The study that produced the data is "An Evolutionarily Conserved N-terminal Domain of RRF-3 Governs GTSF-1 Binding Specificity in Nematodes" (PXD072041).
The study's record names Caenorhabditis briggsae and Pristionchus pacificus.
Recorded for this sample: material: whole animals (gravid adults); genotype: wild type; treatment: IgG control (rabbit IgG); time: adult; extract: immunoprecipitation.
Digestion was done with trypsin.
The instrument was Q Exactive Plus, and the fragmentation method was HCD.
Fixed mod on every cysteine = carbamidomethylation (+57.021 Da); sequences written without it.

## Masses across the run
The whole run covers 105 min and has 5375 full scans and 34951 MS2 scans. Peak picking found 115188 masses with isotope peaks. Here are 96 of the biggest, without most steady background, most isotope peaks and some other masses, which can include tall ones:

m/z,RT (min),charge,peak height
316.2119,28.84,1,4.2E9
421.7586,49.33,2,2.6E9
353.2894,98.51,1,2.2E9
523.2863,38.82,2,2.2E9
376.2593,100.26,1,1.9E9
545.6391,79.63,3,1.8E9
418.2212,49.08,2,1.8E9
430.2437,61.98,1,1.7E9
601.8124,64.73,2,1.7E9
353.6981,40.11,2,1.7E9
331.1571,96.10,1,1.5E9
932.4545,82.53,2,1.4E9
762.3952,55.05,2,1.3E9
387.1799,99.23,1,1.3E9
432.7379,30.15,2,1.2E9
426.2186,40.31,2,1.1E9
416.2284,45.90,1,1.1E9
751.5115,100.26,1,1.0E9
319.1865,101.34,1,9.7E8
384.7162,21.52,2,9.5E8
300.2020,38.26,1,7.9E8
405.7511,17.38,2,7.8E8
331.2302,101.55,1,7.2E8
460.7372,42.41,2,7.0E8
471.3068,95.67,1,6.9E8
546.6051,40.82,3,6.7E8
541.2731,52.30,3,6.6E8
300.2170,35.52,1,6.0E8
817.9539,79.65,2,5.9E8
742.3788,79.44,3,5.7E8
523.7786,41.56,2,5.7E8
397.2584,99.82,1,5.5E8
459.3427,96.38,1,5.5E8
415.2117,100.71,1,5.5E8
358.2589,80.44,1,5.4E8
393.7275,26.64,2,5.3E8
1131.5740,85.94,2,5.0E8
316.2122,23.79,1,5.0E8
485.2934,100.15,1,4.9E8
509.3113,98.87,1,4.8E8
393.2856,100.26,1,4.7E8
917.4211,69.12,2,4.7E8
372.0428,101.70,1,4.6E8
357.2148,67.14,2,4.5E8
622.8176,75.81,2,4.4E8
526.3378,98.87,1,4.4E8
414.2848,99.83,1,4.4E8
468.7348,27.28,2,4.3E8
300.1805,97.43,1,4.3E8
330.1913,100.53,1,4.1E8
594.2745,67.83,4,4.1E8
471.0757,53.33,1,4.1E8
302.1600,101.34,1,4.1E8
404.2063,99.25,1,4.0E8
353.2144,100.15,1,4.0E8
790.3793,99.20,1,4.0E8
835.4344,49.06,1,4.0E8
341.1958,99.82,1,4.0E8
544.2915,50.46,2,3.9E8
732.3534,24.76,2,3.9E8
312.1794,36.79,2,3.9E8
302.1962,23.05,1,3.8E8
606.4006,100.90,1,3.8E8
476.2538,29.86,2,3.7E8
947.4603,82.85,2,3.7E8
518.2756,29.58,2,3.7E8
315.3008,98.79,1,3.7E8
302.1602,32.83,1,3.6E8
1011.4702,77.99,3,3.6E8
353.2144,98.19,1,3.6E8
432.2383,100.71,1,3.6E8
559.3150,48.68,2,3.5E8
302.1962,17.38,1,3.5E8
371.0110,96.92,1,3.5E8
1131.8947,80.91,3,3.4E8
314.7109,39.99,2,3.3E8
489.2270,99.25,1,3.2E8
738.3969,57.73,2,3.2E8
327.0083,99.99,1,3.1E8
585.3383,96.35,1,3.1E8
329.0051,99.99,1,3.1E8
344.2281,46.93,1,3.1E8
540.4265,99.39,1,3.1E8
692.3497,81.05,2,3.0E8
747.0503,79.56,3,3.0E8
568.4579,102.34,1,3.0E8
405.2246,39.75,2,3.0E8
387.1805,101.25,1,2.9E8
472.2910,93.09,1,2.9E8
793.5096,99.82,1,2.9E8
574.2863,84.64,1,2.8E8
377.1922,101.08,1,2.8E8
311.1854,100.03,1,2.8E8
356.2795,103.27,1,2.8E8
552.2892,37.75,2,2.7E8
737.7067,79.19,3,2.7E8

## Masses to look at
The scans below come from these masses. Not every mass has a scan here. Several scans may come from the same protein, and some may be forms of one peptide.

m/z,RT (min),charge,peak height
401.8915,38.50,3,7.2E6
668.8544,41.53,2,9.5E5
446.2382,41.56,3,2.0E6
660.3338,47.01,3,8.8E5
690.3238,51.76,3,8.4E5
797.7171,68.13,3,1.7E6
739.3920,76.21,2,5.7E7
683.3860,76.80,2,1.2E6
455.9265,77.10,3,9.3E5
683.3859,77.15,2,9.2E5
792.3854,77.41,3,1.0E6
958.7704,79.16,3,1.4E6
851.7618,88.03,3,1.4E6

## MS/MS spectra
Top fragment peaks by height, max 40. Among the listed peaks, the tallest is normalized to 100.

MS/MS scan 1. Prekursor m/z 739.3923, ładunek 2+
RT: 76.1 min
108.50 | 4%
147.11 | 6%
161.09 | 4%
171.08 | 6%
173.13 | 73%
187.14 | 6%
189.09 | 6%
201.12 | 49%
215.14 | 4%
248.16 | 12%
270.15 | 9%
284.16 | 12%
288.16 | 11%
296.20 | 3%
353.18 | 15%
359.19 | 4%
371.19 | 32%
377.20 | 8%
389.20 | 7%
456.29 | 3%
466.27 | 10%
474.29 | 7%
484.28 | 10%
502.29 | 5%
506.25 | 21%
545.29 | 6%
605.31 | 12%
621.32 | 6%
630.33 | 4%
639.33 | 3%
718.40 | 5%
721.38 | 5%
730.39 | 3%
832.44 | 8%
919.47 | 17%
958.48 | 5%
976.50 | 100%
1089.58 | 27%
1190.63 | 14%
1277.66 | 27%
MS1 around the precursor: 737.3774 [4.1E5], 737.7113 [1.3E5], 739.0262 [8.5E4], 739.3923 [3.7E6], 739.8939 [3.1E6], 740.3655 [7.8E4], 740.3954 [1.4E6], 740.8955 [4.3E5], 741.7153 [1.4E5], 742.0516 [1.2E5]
Match: SLSTLGSNLVEETK
Assignment confidence: 99%
Ions assigned:
976.50 → y9
173.13 → a2
201.12 → b2
371.19 → b4-H2O
1089.58 → y10
1277.66 → y12
506.25 → y4
919.47 → y8
1190.63 → y11
248.16 → y2
605.31 → y5
288.16 → b3
484.28 → b5-H2O
270.15 → b3-H2O
832.44 → y7
377.20 → y3
389.20 → b4
474.29 → a5
189.09 → ST internal
171.08 → ST-H2O internal
147.11 → y1
187.14 → TL-CO internal
545.29 → y10++
958.48 → y9-H2O
718.40 → y6
502.29 → b5
359.19 → y3-H2O
630.33 → y12-H2O++
215.14 → TL internal
161.09 → ST-CO internal
639.33 → y12++
730.39 → precursor-H2O++

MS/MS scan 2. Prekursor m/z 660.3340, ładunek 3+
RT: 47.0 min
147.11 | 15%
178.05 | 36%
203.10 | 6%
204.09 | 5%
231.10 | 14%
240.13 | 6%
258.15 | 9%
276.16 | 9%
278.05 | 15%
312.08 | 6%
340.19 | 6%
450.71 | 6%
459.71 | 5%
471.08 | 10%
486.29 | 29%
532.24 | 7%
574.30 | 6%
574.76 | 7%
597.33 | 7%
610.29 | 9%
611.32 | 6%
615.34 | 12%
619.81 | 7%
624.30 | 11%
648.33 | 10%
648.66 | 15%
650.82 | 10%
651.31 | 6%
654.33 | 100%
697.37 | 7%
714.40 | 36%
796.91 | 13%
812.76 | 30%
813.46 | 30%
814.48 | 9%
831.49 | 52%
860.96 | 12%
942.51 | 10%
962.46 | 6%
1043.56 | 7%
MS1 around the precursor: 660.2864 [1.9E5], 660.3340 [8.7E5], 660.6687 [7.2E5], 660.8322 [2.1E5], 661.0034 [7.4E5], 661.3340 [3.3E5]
Match: EEKYEKETEVVEPIEK
Assignment confidence: 99%
Ions assigned:
654.33 → precursor-H2O+++
714.40 → y6
486.29 → y4
147.11 → y1
231.10 → a2
796.91 → y13++
860.96 → y14++
624.30 → b10-H2O++
942.51 → y8
276.16 → y2
258.15 → y2-H2O
1043.56 → y9
597.33 → y5-H2O
574.76 → b9-H2O++
532.24 → b4-H2O
697.37 → y6-NH3
340.19 → EPI internal
574.30 → y14+++
459.71 → b7-H2O++

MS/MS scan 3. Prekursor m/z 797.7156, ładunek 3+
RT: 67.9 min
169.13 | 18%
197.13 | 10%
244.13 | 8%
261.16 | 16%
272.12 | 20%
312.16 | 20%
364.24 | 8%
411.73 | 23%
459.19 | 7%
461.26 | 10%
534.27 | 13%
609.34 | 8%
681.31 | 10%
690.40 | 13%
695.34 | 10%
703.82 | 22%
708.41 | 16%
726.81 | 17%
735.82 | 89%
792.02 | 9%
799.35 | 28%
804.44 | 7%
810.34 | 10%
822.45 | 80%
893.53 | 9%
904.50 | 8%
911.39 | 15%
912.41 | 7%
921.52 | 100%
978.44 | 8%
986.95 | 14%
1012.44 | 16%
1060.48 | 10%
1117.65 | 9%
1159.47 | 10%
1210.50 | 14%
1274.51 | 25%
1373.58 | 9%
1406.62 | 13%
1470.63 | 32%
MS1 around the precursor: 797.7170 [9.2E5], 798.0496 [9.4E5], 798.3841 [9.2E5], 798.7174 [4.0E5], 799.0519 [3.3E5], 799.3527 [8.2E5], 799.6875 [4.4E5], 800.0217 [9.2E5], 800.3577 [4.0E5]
Match: LLHSASVNVPVDM[Oxidation]TTEM[Oxidation]SWNK
Assignment confidence: 99%
Ions assigned:
921.52 → b9
735.82 → y12++
822.45 → b8
1470.63 → y12
1274.51 → y10
411.73 → b8++
703.82 → y12-CH4SO++
312.16 → PVD internal
169.13 → VP-CO internal
726.81 → y12-H2O++
1012.44 → y8
261.16 → y2
708.41 → b7
911.39 → y7
1210.50 → y10-CH4SO
1406.62 → y12-CH4SO
690.40 → b7-H2O
534.27 → y4
197.13 → VP internal
681.31 → y5
461.26 → b9++
810.34 → y6
1159.47 → y9
893.53 → a9
1117.65 → b11
1373.58 → y11
244.13 → y2-NH3
364.24 → b3
609.34 → b6
904.50 → b9-NH3
804.44 → b8-H2O
459.19 → PVDM[Oxidation] internal

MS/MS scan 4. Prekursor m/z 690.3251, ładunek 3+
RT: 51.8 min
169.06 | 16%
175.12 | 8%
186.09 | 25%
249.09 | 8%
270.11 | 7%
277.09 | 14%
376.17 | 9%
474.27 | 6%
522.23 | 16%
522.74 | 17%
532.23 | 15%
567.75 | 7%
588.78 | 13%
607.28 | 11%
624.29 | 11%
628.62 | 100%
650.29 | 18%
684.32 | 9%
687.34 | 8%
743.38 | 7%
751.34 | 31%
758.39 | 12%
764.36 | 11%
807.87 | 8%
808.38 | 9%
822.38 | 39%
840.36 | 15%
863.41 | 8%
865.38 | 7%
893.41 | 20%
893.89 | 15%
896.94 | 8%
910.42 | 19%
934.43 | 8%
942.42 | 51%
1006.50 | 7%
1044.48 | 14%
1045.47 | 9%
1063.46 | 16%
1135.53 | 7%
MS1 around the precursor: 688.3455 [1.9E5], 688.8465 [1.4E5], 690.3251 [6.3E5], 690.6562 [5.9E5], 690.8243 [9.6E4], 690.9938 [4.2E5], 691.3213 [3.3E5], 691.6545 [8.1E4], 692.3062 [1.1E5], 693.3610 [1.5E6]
Match: M[Oxidation]ETEEKGIELAATQEM[Oxidation]AR
Assignment confidence: 99%
Ions assigned:
822.38 → y7
751.34 → y6
893.41 → y8
650.29 → y5
1063.46 → b9
522.23 → y4
532.23 → b9++
277.09 → b2
588.78 → b10++
758.39 → y7-CH4SO
624.29 → b11++
376.17 → y6++
684.32 → precursor-H2O+++
687.34 → y6-CH4SO
249.09 → a2
175.12 → y1
934.43 → b8
896.94 → y16++
1006.50 → y9

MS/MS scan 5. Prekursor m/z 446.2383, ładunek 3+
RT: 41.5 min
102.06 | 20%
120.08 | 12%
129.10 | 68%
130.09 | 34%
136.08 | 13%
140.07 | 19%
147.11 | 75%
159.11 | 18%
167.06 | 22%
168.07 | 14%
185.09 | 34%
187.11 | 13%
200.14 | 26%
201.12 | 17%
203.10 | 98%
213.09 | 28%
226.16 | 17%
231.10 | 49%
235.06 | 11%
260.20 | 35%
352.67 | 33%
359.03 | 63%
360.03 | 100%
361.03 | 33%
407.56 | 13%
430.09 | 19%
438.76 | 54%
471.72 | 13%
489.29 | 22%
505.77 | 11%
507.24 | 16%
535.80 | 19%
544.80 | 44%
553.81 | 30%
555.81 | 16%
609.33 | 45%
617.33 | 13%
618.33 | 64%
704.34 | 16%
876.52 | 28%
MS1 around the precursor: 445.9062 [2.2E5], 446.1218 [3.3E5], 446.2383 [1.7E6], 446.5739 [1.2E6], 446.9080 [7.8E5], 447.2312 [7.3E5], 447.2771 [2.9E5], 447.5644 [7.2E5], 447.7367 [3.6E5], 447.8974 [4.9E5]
Match: TEETPKEYVIK
Assignment confidence: 99%
Ions assigned:
203.10 → a2
147.11 → y1
129.10 → y1-H2O
618.33 → y10++
438.76 → y7++
231.10 → b2
609.33 → y10-H2O++
544.80 → y9-H2O++
260.20 → y2
130.09 → y1-NH3
553.81 → y9++
876.52 → y7
213.09 → b2-H2O
489.29 → y8++
102.06 → imm(E)
226.16 → PK internal
617.33 → PKEYV internal
136.08 → imm(Y)

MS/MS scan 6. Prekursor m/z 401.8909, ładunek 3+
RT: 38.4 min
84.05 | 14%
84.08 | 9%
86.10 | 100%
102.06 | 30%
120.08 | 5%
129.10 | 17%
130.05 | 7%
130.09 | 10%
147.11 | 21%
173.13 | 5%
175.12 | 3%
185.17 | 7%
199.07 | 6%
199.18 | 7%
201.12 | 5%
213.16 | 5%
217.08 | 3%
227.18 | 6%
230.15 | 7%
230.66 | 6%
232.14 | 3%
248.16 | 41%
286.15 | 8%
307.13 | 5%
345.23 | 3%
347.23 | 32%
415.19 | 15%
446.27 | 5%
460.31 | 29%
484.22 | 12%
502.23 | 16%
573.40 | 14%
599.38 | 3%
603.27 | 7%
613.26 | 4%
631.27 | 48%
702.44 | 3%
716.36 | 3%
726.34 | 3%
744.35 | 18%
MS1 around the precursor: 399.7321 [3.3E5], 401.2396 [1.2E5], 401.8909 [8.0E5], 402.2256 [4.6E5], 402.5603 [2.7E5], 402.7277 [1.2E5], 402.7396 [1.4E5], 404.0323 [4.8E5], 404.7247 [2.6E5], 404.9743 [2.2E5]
Match: REESELLVTK
Assignment confidence: 50%
Other possibilities: REESEIIVTK - 50%
These differ only by I and L, which have the same mass.
Ions assigned for the first candidate:
86.10 → imm(L/I)
631.27 → b5
248.16 → y2
347.23 → y3
102.06 → imm(E)
460.31 → y4
147.11 → y1
744.35 → b6
129.10 → y1-H2O
502.23 → b4
415.19 → b3
573.40 → y5
84.05 → imm(E-H2O)
484.22 → b4-H2O
130.09 → y1-NH3
84.08 → imm(K-NH3)
286.15 → b2
603.27 → a5
185.17 → LV-CO internal
230.15 → y2-H2O
199.18 → LL-CO internal
230.66 → y4++
227.18 → LL internal
199.07 → ES-H2O internal
213.16 → LV internal
201.12 → VT internal
307.13 → b5-H2O++
173.13 → VT-CO internal
613.26 → b5-H2O
217.08 → ES internal
716.36 → a6
726.34 → b6-H2O
702.44 → y6

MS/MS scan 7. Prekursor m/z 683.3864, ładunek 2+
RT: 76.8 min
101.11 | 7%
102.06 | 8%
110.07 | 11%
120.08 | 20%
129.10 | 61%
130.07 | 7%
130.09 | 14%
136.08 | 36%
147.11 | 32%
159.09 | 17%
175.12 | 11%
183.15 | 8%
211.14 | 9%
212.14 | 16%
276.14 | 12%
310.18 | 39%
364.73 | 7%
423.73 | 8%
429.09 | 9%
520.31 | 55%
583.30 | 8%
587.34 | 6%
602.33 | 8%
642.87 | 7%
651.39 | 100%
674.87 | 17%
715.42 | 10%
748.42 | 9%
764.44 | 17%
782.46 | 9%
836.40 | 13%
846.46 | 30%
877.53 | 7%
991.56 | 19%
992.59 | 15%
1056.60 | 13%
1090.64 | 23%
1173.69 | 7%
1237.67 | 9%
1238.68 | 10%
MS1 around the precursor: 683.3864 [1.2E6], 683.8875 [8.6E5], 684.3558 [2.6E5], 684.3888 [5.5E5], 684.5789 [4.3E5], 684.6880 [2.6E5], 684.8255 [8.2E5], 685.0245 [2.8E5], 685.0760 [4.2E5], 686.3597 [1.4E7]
Match: KM[Oxidation]VNILMPLYK
Assignment confidence: 99%
Ions assigned:
651.39 → precursor-CH4SO++
129.10 → y1-H2O
520.31 → y4
310.18 → y2
136.08 → imm(Y)
147.11 → y1
846.46 → b7
1090.64 → y9
991.56 → y8
674.87 → precursor-NH3++
764.44 → y6
212.14 → b2-CH4SO
992.59 → b9-CH4SO
130.09 → y1-NH3
1056.60 → b9
276.14 → b2
1238.68 → y10 iso1
715.42 → b6
782.46 → b7-CH4SO
1237.67 → y10
211.14 → PL internal
183.15 → PL-CO internal
423.73 → b7++
602.33 → b5
877.53 → y7
101.11 → a1

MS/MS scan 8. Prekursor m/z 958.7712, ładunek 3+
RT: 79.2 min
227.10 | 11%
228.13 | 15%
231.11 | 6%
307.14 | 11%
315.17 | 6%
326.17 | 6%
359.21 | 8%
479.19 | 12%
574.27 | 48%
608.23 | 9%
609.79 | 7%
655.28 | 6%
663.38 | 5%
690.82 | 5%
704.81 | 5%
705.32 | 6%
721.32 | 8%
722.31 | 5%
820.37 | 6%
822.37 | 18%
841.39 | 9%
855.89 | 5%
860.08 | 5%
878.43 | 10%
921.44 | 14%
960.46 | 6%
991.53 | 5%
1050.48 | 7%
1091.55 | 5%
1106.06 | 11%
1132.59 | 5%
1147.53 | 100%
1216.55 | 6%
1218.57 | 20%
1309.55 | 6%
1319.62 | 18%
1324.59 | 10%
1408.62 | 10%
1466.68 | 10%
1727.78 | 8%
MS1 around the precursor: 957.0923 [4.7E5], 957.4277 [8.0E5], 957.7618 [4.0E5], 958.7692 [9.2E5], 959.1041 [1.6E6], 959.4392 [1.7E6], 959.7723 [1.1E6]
Match: LNSEYDSEKENVFTAPEVTLEGDCK
Assignment confidence: 99%
Ions assigned:
1147.53 → y10
574.27 → y10++
1218.57 → y11
1319.62 → y12
822.37 → y7
228.13 → b2
921.44 → y8
479.19 → y4
227.10 → PE internal
307.14 → y2
1466.68 → y13
1408.62 → b12
608.23 → y5
721.32 → y6
1727.78 → b15
1050.48 → y9
609.79 → y11++
655.28 → b11++
1309.55 → b11
326.17 → PEV internal
960.46 → y17-NH3++
705.32 → b12++ iso1
315.17 → b3
855.89 → b15-NH3++
722.31 → b6
704.81 → b12++

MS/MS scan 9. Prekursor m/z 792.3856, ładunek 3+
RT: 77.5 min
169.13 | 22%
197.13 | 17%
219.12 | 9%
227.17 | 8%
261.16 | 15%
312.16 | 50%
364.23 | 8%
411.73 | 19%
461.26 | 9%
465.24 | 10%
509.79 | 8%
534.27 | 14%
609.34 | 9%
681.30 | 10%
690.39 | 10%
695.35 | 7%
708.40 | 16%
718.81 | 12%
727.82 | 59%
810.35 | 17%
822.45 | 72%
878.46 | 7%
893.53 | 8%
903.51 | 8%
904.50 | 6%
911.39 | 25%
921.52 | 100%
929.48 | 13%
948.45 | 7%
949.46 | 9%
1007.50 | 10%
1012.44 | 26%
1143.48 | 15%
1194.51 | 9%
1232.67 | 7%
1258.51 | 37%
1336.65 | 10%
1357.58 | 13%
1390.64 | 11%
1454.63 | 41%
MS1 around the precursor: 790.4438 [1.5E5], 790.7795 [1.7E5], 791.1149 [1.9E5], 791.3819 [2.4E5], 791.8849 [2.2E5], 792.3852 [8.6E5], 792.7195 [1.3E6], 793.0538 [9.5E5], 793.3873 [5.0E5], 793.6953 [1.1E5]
Relative to scan 3, this peptide measures about 15.99 Da lighter. Shared peaks include scan 3's b9, b9++, y2, y4, y5, y6, y7 and y8. Shifted by that mass, divided by the ion's charge: scan 3's y9 to 1143.48, y10 to 1258.51, y11 to 1357.58, y12 to 1454.63, y12++ to 727.82.
Match: LLHSASVNVPVDMTTEM[Oxidation]SWNK
Assignment confidence: 99%
Ions assigned:
921.52 → b9
822.45 → b8
727.82 → y12++
312.16 → PVD internal
1454.63 → y12
1258.51 → y10
1012.44 → y8
911.39 → y7
169.13 → VP-CO internal
411.73 → b8++
197.13 → VP internal
810.35 → y6
708.40 → b7
1143.48 → y9
261.16 → y2
534.27 → y4
1357.58 → y11
718.81 → y12-H2O++
1390.64 → y12-CH4SO
690.39 → b7-H2O
681.30 → y5
461.26 → b9++
1194.51 → y10-CH4SO
609.34 → b6
509.79 → b10++
903.51 → b9-H2O
227.17 → b2
364.23 → b3
1232.67 → b12
948.45 → y8-CH4SO

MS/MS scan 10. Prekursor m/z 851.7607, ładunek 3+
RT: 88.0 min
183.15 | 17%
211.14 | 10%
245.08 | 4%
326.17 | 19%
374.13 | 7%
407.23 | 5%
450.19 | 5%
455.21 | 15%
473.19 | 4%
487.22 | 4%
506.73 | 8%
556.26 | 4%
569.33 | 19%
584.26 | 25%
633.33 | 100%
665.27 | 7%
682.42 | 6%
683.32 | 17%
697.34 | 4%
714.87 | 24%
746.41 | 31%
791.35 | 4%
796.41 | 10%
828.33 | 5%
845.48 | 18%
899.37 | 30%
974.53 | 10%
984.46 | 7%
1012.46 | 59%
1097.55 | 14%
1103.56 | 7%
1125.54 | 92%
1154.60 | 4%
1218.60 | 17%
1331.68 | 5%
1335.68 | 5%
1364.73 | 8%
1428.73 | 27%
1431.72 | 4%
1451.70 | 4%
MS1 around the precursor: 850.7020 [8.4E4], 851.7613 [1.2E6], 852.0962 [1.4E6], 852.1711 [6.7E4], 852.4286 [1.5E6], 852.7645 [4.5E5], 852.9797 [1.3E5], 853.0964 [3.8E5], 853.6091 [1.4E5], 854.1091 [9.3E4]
Match: FRDMDYALLPIDEEVIPEM[Oxidation]IK
Assignment confidence: 99%
Ions assigned:
633.33 → y5
1125.54 → b9
1012.46 → b8
746.41 → y6
899.37 → b7
1428.73 → y12
584.26 → PIDEE internal
714.87 → y12++
569.33 → y5-CH4SO
326.17 → PID internal
845.48 → y7
1218.60 → y10
683.32 → PIDEEV internal
183.15 → LP-CO internal
455.21 → PIDE internal
1097.55 → a9
974.53 → y8
211.14 → LP internal
1364.73 → y12-CH4SO
506.73 → b8++
984.46 → a8
1103.56 → y9
665.27 → b5
1335.68 → b11
407.23 → y3
450.19 → b7++
828.33 → b6
1331.68 → y11
487.22 → IPEM[Oxidation] internal
473.19 → DEEV internal
245.08 → DE internal
1154.60 → y10-CH4SO

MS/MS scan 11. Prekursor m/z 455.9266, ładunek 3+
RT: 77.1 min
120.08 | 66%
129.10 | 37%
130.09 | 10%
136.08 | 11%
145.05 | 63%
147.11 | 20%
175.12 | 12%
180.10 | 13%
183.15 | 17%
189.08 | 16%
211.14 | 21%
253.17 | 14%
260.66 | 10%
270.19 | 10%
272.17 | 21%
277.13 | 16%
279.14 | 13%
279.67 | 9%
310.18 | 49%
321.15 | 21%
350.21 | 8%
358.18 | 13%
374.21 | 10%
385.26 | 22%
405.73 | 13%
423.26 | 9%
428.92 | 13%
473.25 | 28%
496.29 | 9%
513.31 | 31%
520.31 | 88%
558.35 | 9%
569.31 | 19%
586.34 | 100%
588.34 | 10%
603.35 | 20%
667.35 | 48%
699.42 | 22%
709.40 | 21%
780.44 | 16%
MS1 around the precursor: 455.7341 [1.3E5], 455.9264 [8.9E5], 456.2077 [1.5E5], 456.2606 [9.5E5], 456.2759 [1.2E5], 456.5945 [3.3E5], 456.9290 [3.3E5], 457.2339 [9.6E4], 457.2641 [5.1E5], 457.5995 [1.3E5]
Same neutral mass as scan 7, at another charge and at about the same time. A modification may sit on another residue here, which would move the fragments between the two sites. Shared peaks include that scan's y1, y2 and y4.
Match: KMVNILM[Oxidation]PLYK
Assignment confidence: 99%
Ions assigned:
586.34 → b5
520.31 → y4
310.18 → y2
667.35 → y5
129.10 → y1-H2O
473.25 → b4
699.42 → b6
211.14 → PL internal
147.11 → y1
603.35 → y5-CH4SO
569.31 → b5-NH3
183.15 → PL-CO internal
780.44 → y6
358.18 → LM[Oxidation]P internal
136.08 → imm(Y)
374.21 → ILM[Oxidation] internal
260.66 → y4++
130.09 → y1-NH3
423.26 → y3
350.21 → b6++

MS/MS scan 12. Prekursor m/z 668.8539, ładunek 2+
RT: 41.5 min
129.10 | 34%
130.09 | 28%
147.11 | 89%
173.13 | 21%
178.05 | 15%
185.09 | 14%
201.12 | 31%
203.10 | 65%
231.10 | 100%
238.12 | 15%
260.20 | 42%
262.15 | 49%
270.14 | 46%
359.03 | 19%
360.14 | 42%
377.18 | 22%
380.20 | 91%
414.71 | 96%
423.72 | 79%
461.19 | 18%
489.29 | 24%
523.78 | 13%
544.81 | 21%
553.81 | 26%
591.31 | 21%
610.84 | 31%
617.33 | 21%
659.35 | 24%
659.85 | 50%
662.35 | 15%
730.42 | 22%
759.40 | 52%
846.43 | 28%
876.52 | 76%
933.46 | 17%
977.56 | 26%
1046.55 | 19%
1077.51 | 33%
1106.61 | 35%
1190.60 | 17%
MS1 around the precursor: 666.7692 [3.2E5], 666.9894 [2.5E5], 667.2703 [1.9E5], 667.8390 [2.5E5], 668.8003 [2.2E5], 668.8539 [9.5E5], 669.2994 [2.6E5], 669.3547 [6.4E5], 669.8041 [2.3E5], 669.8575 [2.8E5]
Same neutral mass as scan 5, in a different charge state and at about the same time. Recurring here: that scan's b2, y1, y2, y7, y8++ and y9++.
Match: TEETPKEYVIK
Assignment confidence: 99%
Ions assigned:
231.10 → b2
147.11 → y1
876.52 → y7
203.10 → a2
659.85 → precursor-H2O++
260.20 → y2
360.14 → b3
1106.61 → y9
129.10 → y1-H2O
1077.51 → b9
130.09 → y1-NH3
553.81 → y9++
977.56 → y8
489.29 → y8++
730.42 → PKEYVI internal
617.33 → PKEYV internal
544.81 → y9-H2O++
461.19 → b4
1190.60 → b10

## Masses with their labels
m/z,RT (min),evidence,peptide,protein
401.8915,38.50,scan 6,REESELLVTK (I or L uncertain),a variant or close relative of Vit-6 (A0A2A6BXK3)
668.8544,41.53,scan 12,TEETPKEYVIK,a variant or close relative of Vit-6 (A0A2A6BXK3)
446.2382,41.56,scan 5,TEETPKEYVIK,a variant or close relative of Vit-6 (A0A2A6BXK3)
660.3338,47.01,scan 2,EEKYEKETEVVEPIEK,a variant or close relative of Vit-6 (A0A2A6BXK3)
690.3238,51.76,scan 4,M[Oxidation]ETEEKGIELAATQEM[Oxidation]AR,a variant or close relative of Vit-6 (A0A2A6BXK3)
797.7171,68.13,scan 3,LLHSASVNVPVDM[Oxidation]TTEM[Oxidation]SWNK,a variant or close relative of Vit-6 (A0A2A6BXK3)
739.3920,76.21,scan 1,SLSTLGSNLVEETK,a variant or close relative of Vit-6 (A0A2A6BXK3)
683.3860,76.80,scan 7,KM[Oxidation]VNILMPLYK,a variant or close relative of Vit-6 (A0A2A6BXK3)
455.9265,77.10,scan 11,KMVNILM[Oxidation]PLYK,a variant or close relative of Vit-6 (A0A2A6BXK3)
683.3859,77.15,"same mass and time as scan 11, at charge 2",KMVNILM[Oxidation]PLYK,a variant or close relative of Vit-6 (A0A2A6BXK3)
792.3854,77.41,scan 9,LLHSASVNVPVDMTTEM[Oxidation]SWNK,a variant or close relative of Vit-6 (A0A2A6BXK3)
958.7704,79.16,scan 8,LNSEYDSEKENVFTAPEVTLEGDCK,a variant or close relative of Vit-6 (A0A2A6BXK3)
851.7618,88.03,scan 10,FRDMDYALLPIDEEVIPEM[Oxidation]IK,a variant or close relative of Vit-6 (A0A2A6BXK3)

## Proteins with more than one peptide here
- Scans 1, 2, 3, 4, 5, 6, 7, 8, 9, 10, 11 and 12: 9 peptides of Vit-6 (WBGene00278499, A0A2A6BXK3, Pristionchus pacificus) or of its close relatives.